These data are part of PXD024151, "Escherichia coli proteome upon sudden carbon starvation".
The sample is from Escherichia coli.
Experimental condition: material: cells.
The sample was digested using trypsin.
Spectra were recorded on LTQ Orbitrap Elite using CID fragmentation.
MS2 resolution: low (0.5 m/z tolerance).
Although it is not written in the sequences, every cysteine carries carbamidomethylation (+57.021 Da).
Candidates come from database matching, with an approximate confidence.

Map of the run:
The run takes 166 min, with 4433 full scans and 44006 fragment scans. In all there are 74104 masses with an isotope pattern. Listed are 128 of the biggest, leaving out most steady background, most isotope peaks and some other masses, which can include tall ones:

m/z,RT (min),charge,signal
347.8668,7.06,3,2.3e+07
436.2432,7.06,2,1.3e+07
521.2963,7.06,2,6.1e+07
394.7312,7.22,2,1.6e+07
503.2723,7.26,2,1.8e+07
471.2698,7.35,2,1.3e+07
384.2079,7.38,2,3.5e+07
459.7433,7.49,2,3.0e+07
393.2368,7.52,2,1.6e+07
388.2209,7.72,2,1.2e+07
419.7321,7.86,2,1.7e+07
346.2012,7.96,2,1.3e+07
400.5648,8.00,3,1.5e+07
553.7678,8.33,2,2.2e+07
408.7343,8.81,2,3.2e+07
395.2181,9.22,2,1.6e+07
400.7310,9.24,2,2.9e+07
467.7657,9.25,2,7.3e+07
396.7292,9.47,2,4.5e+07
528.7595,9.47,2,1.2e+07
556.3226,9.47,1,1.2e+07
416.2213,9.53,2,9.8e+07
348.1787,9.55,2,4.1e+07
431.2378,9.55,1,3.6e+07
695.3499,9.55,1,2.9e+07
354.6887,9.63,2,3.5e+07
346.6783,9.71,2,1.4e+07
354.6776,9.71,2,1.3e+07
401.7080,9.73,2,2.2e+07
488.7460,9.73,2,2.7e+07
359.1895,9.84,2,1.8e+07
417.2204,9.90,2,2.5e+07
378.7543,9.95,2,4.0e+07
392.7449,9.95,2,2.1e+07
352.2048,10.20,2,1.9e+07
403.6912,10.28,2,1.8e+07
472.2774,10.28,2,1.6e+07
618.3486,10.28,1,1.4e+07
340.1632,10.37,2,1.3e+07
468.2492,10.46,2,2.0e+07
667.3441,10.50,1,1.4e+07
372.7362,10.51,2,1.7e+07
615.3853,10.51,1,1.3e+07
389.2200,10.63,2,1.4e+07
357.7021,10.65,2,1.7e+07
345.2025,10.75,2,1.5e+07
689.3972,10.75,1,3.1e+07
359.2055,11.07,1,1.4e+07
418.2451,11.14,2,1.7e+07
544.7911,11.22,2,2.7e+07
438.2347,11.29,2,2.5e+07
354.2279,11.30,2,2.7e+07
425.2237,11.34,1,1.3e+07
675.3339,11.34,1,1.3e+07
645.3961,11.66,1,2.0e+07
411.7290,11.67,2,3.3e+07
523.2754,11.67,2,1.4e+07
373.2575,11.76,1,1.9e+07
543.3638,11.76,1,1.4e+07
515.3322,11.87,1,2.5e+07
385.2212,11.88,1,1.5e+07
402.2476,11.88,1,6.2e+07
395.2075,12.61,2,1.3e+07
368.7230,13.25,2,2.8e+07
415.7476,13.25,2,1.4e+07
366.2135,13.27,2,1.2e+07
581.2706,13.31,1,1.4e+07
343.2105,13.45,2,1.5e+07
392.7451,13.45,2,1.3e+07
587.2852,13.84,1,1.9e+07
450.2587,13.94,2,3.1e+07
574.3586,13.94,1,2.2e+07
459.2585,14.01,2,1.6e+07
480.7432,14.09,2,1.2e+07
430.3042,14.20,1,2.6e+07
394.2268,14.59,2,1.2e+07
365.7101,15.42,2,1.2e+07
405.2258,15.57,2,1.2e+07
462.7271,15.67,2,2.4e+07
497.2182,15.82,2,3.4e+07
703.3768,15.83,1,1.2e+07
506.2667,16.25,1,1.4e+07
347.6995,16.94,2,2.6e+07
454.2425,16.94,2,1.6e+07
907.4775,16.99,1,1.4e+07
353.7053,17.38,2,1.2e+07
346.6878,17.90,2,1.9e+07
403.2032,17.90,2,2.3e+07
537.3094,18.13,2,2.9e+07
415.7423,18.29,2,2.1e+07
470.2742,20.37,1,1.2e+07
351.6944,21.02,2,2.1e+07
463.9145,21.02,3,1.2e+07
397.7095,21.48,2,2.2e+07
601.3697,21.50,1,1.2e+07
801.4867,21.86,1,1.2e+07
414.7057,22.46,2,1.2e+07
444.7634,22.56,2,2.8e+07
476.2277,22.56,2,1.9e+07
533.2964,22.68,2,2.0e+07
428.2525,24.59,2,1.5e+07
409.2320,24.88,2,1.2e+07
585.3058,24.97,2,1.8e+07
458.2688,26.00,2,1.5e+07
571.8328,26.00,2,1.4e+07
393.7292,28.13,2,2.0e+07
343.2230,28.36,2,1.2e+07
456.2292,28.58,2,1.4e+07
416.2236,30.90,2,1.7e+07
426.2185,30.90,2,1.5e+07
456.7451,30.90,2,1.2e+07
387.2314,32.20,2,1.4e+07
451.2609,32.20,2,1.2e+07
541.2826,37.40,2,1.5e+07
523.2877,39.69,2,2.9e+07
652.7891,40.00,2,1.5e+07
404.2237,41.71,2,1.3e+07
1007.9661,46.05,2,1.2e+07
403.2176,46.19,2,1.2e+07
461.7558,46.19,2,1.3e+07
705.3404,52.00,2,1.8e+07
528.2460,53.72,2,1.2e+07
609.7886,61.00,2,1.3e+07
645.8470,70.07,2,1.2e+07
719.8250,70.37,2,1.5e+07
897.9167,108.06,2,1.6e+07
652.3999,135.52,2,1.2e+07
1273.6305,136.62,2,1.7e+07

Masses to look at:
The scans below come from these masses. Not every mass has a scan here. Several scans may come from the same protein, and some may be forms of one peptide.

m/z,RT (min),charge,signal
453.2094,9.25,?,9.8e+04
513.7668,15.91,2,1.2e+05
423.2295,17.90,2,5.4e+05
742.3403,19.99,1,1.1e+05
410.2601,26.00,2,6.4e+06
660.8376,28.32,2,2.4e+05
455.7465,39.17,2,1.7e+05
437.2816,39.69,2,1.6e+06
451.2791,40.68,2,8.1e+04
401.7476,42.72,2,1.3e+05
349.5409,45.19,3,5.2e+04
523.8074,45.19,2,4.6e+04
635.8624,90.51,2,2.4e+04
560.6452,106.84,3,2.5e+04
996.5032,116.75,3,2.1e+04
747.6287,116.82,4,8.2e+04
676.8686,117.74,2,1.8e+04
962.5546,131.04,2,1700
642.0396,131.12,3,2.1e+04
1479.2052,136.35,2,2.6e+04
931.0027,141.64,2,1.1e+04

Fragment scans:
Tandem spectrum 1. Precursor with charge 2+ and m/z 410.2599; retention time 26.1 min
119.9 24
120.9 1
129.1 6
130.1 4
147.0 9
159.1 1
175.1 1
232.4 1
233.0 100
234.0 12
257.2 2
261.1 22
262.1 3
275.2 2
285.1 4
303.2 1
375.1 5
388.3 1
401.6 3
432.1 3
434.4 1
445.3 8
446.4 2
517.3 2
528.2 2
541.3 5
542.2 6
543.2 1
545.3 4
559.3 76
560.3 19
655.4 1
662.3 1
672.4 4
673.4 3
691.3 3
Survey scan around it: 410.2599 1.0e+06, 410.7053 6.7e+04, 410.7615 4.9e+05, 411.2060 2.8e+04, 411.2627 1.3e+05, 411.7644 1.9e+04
Interpreted peaks:
- y1-H2O, 129.1
- y1, 147.0
- a2, 233.0
- b2, 261.1
- y2, 275.2
- b3, 375.1
- y3, 388.3
- b4, 432.1
- y4, 445.3
- y4 iso1, 446.4
- y5-H2O, 541.3
- y5-NH3, 542.2
- y5-NH3 iso1, 543.2
- b5, 545.3
- y5, 559.3
- y5 iso1, 560.3
- y6, 672.4
- b6, 673.4
Proposed sequence: FINGLKK, probability 99%

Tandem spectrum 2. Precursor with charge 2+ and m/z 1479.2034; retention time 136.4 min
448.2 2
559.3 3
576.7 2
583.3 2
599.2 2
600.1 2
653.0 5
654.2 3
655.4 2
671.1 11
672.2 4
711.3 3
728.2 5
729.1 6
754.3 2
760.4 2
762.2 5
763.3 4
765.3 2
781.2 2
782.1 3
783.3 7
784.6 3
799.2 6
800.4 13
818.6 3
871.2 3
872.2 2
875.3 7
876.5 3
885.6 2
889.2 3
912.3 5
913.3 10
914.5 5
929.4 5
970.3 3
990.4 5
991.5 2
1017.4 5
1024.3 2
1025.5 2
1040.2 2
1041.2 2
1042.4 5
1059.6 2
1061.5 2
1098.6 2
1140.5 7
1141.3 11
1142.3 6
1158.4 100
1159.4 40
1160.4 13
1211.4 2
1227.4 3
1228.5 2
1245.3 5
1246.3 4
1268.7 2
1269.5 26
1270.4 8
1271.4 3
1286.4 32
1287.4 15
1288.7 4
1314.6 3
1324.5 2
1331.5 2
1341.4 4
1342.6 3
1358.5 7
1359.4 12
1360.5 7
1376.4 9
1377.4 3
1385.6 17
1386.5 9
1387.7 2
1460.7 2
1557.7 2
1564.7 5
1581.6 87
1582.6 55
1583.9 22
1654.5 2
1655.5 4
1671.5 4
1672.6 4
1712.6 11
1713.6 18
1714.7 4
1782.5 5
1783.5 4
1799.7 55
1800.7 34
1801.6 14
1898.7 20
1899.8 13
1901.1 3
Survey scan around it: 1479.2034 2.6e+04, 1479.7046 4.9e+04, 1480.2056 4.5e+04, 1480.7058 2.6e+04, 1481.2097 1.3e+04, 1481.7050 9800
Interpreted peaks:
- y4, 448.2
- b5-H2O, 600.1
- b6-H2O, 671.1
- b7-H2O, 728.2
- b7-NH3, 729.1
- y6, 762.2
- b8-H2O, 799.2
- y7, 875.3
- b9-H2O, 912.3
- b9-NH3, 913.3
- b9-NH3 iso1, 914.5
- y8, 990.4
- y8 iso1, 991.5
- b10-H2O, 1041.2
- b10-NH3, 1042.4
- b11-NH3 or y10-NH3, 1141.3
- y10 or b11, 1158.4
- b12, 1245.3
- b12 iso1, 1246.3
- y11-NH3, 1269.5
- y11-NH3 iso1, 1270.4
- y11, 1286.4
- y11 iso1, 1287.4
- b13-H2O, 1358.5
- b13-NH3, 1359.4
- b13-NH3 iso1, 1360.5
- b13, 1376.4
- b13 iso1, 1377.4
- y12, 1385.6
- y12 iso1, 1386.5
- y14-NH3, 1564.7
- y14, 1581.6
- y14 iso1, 1582.6
- b16, 1671.5
- b16 iso1, 1672.6
- y15, 1712.6
- y16, 1799.7
- y16 iso1, 1800.7
- y17, 1898.7
- y17 iso1, 1899.8
Proposed sequence: EEMNNAGAIEVSMPVVQPADLWQESGR, probability 99%

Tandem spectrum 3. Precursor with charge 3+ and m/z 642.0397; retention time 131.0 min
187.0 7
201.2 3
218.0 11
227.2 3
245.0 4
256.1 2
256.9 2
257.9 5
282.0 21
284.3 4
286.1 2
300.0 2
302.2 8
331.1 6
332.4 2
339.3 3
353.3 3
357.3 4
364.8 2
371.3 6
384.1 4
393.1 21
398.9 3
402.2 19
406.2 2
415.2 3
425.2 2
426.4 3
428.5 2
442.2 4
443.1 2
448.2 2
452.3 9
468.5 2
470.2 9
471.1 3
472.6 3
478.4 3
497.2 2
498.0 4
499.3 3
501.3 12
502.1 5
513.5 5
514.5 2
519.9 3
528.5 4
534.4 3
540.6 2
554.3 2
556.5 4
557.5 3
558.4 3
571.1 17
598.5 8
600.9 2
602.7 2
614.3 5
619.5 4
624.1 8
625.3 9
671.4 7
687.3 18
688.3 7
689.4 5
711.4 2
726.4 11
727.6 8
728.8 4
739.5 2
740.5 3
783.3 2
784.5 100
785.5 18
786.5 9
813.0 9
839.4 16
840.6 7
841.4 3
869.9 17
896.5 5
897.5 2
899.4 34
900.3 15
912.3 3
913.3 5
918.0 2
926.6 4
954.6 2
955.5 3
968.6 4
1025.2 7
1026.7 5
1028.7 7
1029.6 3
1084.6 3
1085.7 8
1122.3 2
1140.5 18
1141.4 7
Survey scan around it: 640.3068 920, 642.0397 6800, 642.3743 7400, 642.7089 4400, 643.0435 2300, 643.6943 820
Interpreted peaks:
- b2, 187.0
- y2, 218.0
- b3-H2O, 282.0
- y3, 331.1
- y4, 402.2
- b5-H2O, 452.3
- b5, 470.2
- b5 iso1, 471.1
- y5, 501.3
- y5 iso1, 502.1
- b11++, 571.1
- b6, 598.5
- y6, 687.3
- y6 iso1, 688.3
- b7, 726.4
- y7 or y14++, 784.5
- y15++, 813.0
- b8, 839.4
- y16++, 869.9
- b9, 896.5
- b9 iso1, 897.5
- y8, 899.4
- y8 iso1, 900.3
- y10, 1085.7
- b11, 1140.5
- b11 iso1, 1141.4
Proposed sequence: VSLGLKQLGEDPWVAIAK, probability 99%

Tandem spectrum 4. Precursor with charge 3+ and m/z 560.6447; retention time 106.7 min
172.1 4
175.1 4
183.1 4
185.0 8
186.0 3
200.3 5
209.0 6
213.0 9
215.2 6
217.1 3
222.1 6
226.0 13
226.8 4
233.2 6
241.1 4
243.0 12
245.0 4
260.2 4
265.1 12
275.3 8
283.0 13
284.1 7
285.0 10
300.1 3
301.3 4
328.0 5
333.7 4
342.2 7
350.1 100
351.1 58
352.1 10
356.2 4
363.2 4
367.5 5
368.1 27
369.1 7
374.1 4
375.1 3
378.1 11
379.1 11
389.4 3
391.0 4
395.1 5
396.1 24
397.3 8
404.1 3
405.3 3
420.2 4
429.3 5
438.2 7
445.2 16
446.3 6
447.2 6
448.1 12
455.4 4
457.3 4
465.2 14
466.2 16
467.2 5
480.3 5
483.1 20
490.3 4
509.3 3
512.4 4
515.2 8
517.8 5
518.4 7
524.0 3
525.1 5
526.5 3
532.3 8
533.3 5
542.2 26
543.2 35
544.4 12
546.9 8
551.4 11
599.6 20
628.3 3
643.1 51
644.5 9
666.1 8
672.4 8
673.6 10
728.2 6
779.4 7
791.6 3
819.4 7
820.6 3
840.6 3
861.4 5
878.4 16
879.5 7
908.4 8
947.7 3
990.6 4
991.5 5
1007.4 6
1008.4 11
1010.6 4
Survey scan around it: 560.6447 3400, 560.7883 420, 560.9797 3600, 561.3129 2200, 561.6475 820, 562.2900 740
Interpreted peaks:
- b2-NH3, 209.0
- b2, 226.0
- b3-H2O, 265.1
- b3, 283.0
- a4, 368.1
- b4-H2O, 378.1
- b4, 396.1
- b4 iso1, 397.3
- y4, 445.2
- y4 iso1, 446.3
- b5-H2O, 465.2
- b5, 483.1
- y5-NH3, 542.2
- y10++, 599.6
- y11++, 643.1
- y6, 672.4
- y7, 819.4
- y7 iso1, 820.6
- b8, 861.4
- b9, 1008.4
Proposed sequence: [Gln->pyro-Glu]-QNGISYSKFINGLKK, probability 99%

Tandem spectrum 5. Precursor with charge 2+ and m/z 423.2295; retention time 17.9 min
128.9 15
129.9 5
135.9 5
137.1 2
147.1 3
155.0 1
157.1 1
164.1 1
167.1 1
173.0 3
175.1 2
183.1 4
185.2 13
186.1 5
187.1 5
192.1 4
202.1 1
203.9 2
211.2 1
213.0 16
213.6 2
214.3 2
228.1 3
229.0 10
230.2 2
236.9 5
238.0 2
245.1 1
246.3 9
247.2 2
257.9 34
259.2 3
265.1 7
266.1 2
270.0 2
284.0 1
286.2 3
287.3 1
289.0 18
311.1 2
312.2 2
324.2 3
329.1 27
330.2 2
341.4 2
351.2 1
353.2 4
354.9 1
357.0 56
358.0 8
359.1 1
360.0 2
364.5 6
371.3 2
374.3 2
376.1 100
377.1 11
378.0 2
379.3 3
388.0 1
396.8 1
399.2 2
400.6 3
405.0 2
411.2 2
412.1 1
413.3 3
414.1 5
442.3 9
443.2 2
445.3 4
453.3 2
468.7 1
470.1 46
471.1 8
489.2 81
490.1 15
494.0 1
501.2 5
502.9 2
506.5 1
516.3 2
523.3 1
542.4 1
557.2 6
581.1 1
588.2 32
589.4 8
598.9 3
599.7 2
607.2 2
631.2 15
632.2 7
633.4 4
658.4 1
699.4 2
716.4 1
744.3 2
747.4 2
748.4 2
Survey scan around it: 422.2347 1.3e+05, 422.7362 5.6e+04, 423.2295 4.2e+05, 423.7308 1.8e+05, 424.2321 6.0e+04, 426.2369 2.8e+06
Interpreted peaks:
- b2, 128.9
- y1, 175.1
- b3, 257.9
- y2, 289.0
- a4, 329.1
- b4, 357.0
- b4 iso1, 358.0
- y3, 376.1
- y3 iso1, 377.1
- b5, 470.1
- y4, 489.2
- y4 iso1, 490.1
- b6, 557.2
- y5, 588.2
- y5 iso1, 589.4
Proposed sequence: AGEVLSNR, probability 99%

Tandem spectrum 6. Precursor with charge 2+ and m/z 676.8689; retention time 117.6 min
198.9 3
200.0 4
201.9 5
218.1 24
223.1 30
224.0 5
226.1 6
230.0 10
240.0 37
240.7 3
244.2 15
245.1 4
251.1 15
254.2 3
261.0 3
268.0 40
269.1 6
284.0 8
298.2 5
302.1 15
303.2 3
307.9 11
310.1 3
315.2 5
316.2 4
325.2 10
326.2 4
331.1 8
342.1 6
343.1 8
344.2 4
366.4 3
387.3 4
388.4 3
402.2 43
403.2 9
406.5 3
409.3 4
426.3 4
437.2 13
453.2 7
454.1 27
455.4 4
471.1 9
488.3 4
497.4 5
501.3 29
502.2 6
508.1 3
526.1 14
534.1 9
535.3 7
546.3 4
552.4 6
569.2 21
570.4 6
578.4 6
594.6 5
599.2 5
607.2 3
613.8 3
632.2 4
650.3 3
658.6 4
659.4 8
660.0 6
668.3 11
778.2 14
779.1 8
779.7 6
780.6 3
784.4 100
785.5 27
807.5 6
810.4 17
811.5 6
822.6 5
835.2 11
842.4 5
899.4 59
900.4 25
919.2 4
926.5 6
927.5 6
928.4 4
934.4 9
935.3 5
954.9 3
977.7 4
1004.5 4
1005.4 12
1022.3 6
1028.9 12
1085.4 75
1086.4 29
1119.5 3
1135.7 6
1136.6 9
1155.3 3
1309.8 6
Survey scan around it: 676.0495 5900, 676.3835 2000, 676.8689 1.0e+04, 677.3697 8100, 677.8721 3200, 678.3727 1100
Against scan 3, the neutral mass is about 571.37 Da lighter. The peaks in common include that scan's y2, y3, y4, y5, y8 and y10. Shifted by that mass: scan 3's b8 to 268.0 (b2 here), b9 to 325.2 (b3 here), b11 to 569.2 (b5 here).
Interpreted peaks:
- y2-H2O, 200.0
- y2, 218.1
- a2, 240.0
- b2-NH3, 251.1
- b2, 268.0
- b3, 325.2
- y3, 331.1
- y4, 402.2
- y4 iso1, 403.2
- b4-NH3, 437.2
- b4, 454.1
- y5, 501.3
- y5 iso1, 502.2
- b5, 569.2
- y7, 784.4
- y7 iso1, 785.5
- y8, 899.4
- y8 iso1, 900.4
- b8-NH3, 934.4
- b8-NH3 iso1, 935.3
- b9-NH3, 1005.4
- y10, 1085.4
- y10 iso1, 1086.4
Proposed sequence: [Delta:H(2)C(2)]-QLGEDPWVAIAK, probability 85%

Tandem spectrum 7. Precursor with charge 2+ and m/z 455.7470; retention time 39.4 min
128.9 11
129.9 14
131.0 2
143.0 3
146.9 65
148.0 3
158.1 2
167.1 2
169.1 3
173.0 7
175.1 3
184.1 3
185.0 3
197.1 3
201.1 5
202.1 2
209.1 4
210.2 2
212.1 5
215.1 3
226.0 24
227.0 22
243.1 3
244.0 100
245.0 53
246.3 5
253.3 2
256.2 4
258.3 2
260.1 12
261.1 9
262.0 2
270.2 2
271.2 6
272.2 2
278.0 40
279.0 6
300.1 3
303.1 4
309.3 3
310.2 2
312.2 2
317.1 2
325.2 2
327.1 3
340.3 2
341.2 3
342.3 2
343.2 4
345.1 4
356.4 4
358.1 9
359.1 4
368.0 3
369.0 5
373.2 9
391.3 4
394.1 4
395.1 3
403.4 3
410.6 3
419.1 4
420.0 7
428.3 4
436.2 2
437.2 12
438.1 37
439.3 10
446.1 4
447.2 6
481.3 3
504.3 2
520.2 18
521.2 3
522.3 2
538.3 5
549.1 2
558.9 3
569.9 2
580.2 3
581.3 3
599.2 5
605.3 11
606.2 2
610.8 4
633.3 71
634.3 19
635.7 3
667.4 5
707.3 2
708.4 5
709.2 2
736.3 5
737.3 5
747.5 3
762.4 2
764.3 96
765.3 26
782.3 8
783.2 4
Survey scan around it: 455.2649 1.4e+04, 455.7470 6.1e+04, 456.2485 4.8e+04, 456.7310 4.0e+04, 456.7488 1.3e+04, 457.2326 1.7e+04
Interpreted peaks:
- y1-H2O, 128.9
- y1-NH3, 129.9
- y1, 146.9
- b2-H2O, 226.0
- b2, 244.0
- y2-H2O, 260.1
- y2, 278.0
- a3, 345.1
- b3 or y3-H2O, 373.2
- y3, 391.3
- b4, 520.2
- y4, 538.3
- a5, 605.3
- b5, 633.3
- b5 iso1, 634.3
- b6, 764.3
- b6 iso1, 765.3
Proposed sequence: SREFLMK, probability 99%

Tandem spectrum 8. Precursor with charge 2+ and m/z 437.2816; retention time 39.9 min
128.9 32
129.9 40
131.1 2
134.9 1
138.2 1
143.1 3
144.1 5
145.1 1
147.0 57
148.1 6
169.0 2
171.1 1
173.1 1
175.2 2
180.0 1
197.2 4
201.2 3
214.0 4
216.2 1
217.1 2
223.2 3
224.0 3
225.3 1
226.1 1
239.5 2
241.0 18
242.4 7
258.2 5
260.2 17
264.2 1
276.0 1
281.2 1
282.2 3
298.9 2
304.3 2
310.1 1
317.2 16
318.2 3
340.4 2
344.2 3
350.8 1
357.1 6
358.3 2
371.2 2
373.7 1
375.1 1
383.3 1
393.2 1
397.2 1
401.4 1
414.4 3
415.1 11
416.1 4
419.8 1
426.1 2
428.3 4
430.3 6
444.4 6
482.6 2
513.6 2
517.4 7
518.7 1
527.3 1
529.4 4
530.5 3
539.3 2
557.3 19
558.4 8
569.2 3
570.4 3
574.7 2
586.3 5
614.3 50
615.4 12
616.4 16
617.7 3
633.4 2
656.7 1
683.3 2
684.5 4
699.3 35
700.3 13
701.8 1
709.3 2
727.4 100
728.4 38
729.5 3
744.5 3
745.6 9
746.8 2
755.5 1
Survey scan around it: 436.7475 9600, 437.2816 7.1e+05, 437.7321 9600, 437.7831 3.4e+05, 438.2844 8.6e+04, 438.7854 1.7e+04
Interpreted peaks:
- y1-H2O, 128.9
- y1, 147.0
- b2-NH3, 241.0
- b2, 258.2
- y2, 260.2
- y3, 317.2
- b3, 357.1
- y4, 430.3
- b4, 444.4
- y5, 517.4
- b5-H2O, 539.3
- b5, 557.3
- b5 iso1, 558.4
- b6, 614.3
- b6 iso1, 615.4
- y6, 616.4
- b7, 727.4
- b7 iso1, 728.4
Proposed sequence: TRVSLGLK, probability 99%

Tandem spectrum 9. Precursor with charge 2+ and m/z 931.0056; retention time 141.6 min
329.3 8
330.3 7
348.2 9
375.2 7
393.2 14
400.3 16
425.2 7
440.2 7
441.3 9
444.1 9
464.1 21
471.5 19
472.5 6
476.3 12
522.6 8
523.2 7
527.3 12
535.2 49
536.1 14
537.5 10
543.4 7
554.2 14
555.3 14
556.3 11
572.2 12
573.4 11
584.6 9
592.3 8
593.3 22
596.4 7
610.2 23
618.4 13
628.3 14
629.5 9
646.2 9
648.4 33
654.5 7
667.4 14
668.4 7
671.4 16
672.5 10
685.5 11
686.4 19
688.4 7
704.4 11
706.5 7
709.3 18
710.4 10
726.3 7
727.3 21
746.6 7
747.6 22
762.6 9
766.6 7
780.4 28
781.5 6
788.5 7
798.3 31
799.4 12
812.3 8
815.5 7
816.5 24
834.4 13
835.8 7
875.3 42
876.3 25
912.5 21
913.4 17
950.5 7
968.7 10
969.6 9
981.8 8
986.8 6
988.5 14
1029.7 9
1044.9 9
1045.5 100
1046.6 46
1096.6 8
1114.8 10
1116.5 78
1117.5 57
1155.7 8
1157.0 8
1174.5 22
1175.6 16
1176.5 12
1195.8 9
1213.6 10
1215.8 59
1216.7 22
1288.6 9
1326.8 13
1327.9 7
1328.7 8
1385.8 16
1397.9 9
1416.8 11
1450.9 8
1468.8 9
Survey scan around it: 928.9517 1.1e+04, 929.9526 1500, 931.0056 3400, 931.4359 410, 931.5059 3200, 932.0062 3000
Interpreted peaks:
- y3-H2O, 375.2
- y3, 393.2
- y4, 464.1
- b5, 476.3
- y10++, 523.2
- y5, 535.2
- y5 iso1, 536.1
- a7, 618.4
- b7-H2O, 628.3
- b7, 646.2
- y6, 648.4
- b8-H2O, 727.3
- y7, 747.6
- a9, 788.5
- b9-H2O, 798.3
- b9-H2O iso1, 799.4
- b9, 816.5
- y8, 875.3
- y8 iso1, 876.3
- y9, 988.5
- y10, 1045.5
- y10 iso1, 1046.6
- b12-H2O, 1096.6
- y11, 1116.5
- y11 iso1, 1117.5
- b13, 1213.6
- y12, 1215.8
- y12 iso1, 1216.7
- b14, 1326.8
- b14 iso1, 1327.9
- y13, 1328.7
- y14, 1385.8
- b15, 1397.9
- b16-H2O, 1450.9
- b16, 1468.8
Proposed sequence: TTTGDGIVAGLQVLAAM[Oxidation]AR, probability 99%

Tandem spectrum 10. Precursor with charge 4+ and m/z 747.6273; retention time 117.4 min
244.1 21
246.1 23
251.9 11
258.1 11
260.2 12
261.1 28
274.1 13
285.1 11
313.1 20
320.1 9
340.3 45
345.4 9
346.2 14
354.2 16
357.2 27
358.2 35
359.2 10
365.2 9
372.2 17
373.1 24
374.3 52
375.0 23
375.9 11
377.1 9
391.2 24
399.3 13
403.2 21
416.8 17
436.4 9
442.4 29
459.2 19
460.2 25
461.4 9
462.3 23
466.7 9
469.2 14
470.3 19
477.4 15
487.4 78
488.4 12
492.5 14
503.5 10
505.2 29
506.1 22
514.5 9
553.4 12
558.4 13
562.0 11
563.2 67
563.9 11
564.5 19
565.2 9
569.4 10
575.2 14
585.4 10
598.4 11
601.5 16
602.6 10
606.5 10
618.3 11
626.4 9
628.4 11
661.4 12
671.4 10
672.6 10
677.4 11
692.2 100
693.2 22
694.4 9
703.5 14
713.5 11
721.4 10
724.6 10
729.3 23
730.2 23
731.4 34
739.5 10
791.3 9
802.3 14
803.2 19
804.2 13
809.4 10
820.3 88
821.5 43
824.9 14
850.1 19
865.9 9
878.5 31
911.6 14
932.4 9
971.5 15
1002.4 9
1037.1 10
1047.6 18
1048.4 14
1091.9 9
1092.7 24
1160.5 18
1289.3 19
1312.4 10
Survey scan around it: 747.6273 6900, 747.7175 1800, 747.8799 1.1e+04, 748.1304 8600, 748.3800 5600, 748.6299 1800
Interpreted peaks:
- y2, 246.1
- b5++, 285.1
- y4, 506.1
- y5, 563.2
- y6, 692.2
- y6 iso1, 693.2
- b13++, 729.3
- y7-H2O, 802.3
- y7, 820.3
- b15++ or y22+++, 850.1
Proposed sequence: RAVIESENSAERDQLLENLQEGMEVK, probability 90%

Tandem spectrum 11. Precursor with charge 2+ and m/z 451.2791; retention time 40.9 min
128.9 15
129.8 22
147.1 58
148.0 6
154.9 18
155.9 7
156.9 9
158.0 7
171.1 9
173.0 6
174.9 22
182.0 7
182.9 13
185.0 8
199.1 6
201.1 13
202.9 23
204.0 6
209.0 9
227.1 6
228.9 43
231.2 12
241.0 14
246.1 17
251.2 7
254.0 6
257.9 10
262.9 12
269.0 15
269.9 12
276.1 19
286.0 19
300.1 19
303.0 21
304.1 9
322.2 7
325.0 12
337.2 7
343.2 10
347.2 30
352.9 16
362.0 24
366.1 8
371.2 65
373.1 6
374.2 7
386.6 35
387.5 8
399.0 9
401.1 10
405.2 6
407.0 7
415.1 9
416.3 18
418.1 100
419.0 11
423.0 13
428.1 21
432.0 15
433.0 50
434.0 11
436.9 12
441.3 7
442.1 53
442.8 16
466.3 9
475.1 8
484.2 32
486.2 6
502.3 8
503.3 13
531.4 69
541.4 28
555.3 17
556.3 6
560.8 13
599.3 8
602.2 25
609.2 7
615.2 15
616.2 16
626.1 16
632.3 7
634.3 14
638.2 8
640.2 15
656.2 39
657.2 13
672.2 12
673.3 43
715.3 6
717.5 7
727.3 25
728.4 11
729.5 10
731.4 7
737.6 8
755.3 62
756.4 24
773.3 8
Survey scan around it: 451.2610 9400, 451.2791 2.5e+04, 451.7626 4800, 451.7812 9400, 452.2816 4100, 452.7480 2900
Interpreted peaks:
- y1, 147.1
- y2, 246.1
- b2-NH3, 269.0
- b2, 286.0
- y3, 303.0
- a3, 371.2
- y7++, 386.6
- y4, 416.3
- parent-H2O++, 442.1
- y5, 503.3
- b5 or y6-NH3, 599.3
- y6, 616.2
- b6, 656.2
- b6 iso1, 657.2
- b7, 755.3
- b7 iso1, 756.4
Proposed sequence: ERISLGVK, probability 99%

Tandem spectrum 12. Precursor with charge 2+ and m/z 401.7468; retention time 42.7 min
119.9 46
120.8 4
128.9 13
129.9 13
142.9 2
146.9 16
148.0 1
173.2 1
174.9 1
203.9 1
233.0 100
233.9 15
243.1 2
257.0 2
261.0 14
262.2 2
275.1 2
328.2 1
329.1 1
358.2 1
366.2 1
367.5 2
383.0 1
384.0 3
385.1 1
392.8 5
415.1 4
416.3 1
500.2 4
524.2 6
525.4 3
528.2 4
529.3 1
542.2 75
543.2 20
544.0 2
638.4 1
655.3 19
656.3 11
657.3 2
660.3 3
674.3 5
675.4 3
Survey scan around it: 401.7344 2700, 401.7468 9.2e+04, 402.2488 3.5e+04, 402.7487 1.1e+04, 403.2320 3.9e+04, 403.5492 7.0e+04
Against scan 1, this peptide measures about 17.03 Da lighter. The peaks in common include that scan's b2, y1 and y2. Shifted by that mass: scan 1's b4 to 415.1, b5 to 528.2, y5 to 542.2, y6 to 655.3.
Interpreted peaks:
- y1, 146.9
- a2, 233.0
- b2, 261.0
- y2, 275.1
- parent-H2O++, 392.8
- b4, 415.1
- b4 iso1, 416.3
- a5, 500.2
- y5-H2O, 524.2
- b5, 528.2
- b5 iso1, 529.3
- y5, 542.2
- y5 iso1, 543.2
- y6, 655.3
Proposed sequence: FIN[Ammonia-loss]GLKK, probability 75%

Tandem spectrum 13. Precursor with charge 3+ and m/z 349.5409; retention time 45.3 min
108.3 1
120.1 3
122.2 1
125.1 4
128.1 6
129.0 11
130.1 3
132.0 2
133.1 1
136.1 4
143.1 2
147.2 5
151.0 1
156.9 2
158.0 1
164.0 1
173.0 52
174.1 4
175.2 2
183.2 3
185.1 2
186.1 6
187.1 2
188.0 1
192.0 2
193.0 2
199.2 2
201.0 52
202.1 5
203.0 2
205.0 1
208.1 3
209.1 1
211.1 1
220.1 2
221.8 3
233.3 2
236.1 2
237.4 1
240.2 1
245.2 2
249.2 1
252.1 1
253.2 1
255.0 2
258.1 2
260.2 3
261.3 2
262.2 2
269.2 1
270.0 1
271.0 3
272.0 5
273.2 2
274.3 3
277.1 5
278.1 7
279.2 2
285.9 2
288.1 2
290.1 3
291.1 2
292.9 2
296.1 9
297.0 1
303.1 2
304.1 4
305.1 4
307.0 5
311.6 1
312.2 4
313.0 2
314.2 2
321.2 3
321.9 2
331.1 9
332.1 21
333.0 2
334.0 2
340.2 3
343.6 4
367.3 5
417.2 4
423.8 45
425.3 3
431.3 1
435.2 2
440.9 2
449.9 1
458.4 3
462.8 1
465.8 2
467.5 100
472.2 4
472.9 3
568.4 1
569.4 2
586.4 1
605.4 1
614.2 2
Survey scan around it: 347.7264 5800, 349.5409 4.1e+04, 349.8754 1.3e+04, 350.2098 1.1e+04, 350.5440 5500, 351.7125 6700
Interpreted peaks:
- y1-H2O, 129.0
- y1, 147.2
- a2, 173.0
- b2, 201.0
- b3-H2O, 296.1
- y2, 307.0
- b3, 314.2
- y7++, 423.8
- y3, 435.2
- y8++, 467.5
Proposed sequence: ISLGLKQCK, probability 99%

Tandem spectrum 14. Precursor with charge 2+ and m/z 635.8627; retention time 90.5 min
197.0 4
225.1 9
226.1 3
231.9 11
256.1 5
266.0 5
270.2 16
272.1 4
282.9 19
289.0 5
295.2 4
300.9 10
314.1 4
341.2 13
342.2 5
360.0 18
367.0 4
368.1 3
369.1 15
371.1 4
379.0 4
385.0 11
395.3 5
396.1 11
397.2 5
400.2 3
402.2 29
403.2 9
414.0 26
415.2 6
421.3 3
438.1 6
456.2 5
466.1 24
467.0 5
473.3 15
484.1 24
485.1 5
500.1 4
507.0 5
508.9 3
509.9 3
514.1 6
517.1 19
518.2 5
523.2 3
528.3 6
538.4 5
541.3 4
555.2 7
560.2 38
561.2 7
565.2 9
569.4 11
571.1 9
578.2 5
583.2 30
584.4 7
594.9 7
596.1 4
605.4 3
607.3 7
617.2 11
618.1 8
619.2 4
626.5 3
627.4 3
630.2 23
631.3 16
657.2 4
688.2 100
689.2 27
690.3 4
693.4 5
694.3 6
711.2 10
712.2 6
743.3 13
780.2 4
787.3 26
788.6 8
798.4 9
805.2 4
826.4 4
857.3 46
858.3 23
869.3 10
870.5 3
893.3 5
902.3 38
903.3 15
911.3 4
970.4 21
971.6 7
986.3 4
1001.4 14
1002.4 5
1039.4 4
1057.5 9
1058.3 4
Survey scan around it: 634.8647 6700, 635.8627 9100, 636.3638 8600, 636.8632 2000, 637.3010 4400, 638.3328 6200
Interpreted peaks:
- y2, 231.9
- a4, 341.2
- y3, 360.0
- b4, 369.1
- b5-H2O, 466.1
- b5-H2O iso1, 467.0
- y4, 473.3
- b5, 484.1
- b5 iso1, 485.1
- a6, 555.2
- y5, 560.2
- y5 iso1, 561.2
- b6-H2O, 565.2
- b6, 583.2
- y7, 688.2
- y7 iso1, 689.2
- b8-H2O, 693.4
- b8, 711.2
- b8 iso1, 712.2
- y8, 787.3
- b9, 798.4
- y9, 902.3
- y9 iso1, 903.3
- b10, 911.3
- y10, 1001.4
- y10 iso1, 1002.4
- b11, 1039.4
Proposed sequence: LGVVDVGASLQGR, probability 99%

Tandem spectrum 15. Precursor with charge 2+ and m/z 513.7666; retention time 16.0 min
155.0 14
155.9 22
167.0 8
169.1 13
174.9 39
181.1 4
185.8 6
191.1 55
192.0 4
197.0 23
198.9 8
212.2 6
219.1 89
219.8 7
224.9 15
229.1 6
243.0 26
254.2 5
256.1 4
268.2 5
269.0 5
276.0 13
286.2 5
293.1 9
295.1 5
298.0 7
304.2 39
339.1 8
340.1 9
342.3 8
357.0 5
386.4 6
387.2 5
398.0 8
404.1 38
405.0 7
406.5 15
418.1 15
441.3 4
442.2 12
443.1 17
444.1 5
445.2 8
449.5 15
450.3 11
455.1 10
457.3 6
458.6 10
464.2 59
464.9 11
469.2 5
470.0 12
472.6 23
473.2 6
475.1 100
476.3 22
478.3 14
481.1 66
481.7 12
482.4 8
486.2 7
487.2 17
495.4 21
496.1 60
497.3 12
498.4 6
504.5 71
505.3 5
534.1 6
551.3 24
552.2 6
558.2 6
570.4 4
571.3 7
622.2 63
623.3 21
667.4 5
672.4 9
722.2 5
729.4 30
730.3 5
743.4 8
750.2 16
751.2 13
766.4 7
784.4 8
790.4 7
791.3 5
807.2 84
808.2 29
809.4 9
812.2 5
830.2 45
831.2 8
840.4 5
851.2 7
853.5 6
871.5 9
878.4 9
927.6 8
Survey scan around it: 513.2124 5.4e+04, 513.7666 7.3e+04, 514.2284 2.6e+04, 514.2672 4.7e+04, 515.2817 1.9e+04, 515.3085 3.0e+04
Interpreted peaks:
- y1, 155.9
- b2, 197.0
- y2-H2O, 224.9
- y2, 243.0
- b3, 298.0
- y4, 443.1
- y4 iso1, 444.1
- y9++, 464.2
- parent-H2O++, 504.5
- b8, 784.4
- y8-H2O, 812.2
- y8, 830.2
- y8 iso1, 831.2
Proposed sequence: VPTGTQTVSH, probability 99%

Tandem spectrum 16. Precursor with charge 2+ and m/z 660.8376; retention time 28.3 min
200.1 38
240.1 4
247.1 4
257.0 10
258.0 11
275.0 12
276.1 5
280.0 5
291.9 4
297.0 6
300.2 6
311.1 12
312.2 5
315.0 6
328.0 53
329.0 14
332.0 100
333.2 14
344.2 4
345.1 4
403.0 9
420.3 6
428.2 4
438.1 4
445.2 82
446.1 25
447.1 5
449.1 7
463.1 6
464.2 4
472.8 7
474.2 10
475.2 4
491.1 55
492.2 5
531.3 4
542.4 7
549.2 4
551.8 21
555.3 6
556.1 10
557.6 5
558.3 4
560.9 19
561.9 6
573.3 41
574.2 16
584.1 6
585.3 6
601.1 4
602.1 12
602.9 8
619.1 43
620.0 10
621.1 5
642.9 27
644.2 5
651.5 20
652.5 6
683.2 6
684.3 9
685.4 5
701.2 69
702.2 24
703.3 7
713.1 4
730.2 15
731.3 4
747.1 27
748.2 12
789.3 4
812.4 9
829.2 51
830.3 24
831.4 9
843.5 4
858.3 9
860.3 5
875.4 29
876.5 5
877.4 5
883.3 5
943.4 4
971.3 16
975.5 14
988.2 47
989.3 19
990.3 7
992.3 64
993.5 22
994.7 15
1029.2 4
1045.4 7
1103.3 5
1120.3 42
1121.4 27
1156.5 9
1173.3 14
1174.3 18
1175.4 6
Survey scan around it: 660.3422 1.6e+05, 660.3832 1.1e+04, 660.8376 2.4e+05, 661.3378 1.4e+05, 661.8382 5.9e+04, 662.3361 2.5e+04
Interpreted peaks:
- b2, 200.1
- y2-H2O, 257.0
- y2-NH3, 258.0
- y2, 275.0
- a3, 300.2
- b3-NH3, 311.1
- y3-NH3, 315.0
- b3, 328.0
- y3, 332.0
- y4, 445.2
- y4 iso1, 446.1
- a4, 463.1
- b4-NH3, 474.2
- b4-NH3 iso1, 475.2
- b4, 491.1
- b4 iso1, 492.2
- y5-NH3, 556.1
- y9++, 560.9
- y5, 573.3
- y5 iso1, 574.2
- b5-H2O, 601.1
- b5-NH3, 602.1
- b5, 619.1
- b5 iso1, 620.0
- y6-NH3, 684.3
- y6-NH3 iso1, 685.4
- y6, 701.2
- y6 iso1, 702.2
- b6-NH3, 730.2
- b6-NH3 iso1, 731.3
- b6, 747.1
- b6 iso1, 748.2
- y7, 829.2
- y7 iso1, 830.3
- b7-NH3, 858.3
- b7, 875.4
- b7 iso1, 876.5
- b8-NH3, 971.3
- b8, 988.2
- b8 iso1, 989.3
- y8, 992.3
- b9, 1045.4
- y9-NH3, 1103.3
- y9, 1120.3
- y9 iso1, 1121.4
- b10-NH3, 1156.5
- b10, 1173.3
Proposed sequence: AQQYQQQLGQK as its M+1 isotope, probability 85%

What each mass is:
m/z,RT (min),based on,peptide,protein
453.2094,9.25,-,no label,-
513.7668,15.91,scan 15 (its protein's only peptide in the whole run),VPTGTQTVSH,nupG (rests on one peptide)
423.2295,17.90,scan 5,AGEVLSNR,nuoJ
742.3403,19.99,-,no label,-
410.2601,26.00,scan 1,FINGLKK,rplT
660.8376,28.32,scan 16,AQQYQQQLGQK as its M+1 isotope,rlpA
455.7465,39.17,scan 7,SREFLMK,proS
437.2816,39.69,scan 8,TRVSLGLK,rpsA
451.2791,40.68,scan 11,ERISLGVK,rpsA
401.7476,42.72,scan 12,FIN[Ammonia-loss]GLKK (uncertain),"rplT, if the peptide is right"
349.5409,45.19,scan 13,ISLGLKQCK,rpsA
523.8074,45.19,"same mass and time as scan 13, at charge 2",ISLGLKQCK,rpsA
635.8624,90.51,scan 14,LGVVDVGASLQGR,ykgE
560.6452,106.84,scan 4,[Gln->pyro-Glu]-QNGISYSKFINGLKK,rplT
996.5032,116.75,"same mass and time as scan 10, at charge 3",RAVIESENSAERDQLLENLQEGMEVK,rpsA
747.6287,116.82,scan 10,RAVIESENSAERDQLLENLQEGMEVK,rpsA
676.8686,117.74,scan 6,[Delta:H(2)C(2)]-QLGEDPWVAIAK,rpsA
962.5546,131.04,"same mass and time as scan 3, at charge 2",VSLGLKQLGEDPWVAIAK,rpsA
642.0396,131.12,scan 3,VSLGLKQLGEDPWVAIAK,rpsA
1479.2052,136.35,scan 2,EEMNNAGAIEVSMPVVQPADLWQESGR,proS
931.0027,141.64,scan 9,TTTGDGIVAGLQVLAAM[Oxidation]AR,glmM

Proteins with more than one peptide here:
- Scans 1 and 4: 2 peptides of Large ribosomal subunit protein bL20 (rplT, P0A7L5). These scans cover residues 71-85 of its 118 residues. Scan 12 may belong here too.
- Scans 2 and 7: 2 peptides of Proline--tRNA ligase (proS, P16659). These scans cover residues 59-85 and 152-158 of its 572 residues.
- Scans 3, 6, 8, 10, 11 and 13: 6 peptides of Small ribosomal subunit protein bS1 (rpsA, P0AG69). These scans cover residues 171-196, 253-272, 342-350 and 427-434 of its 557 residues.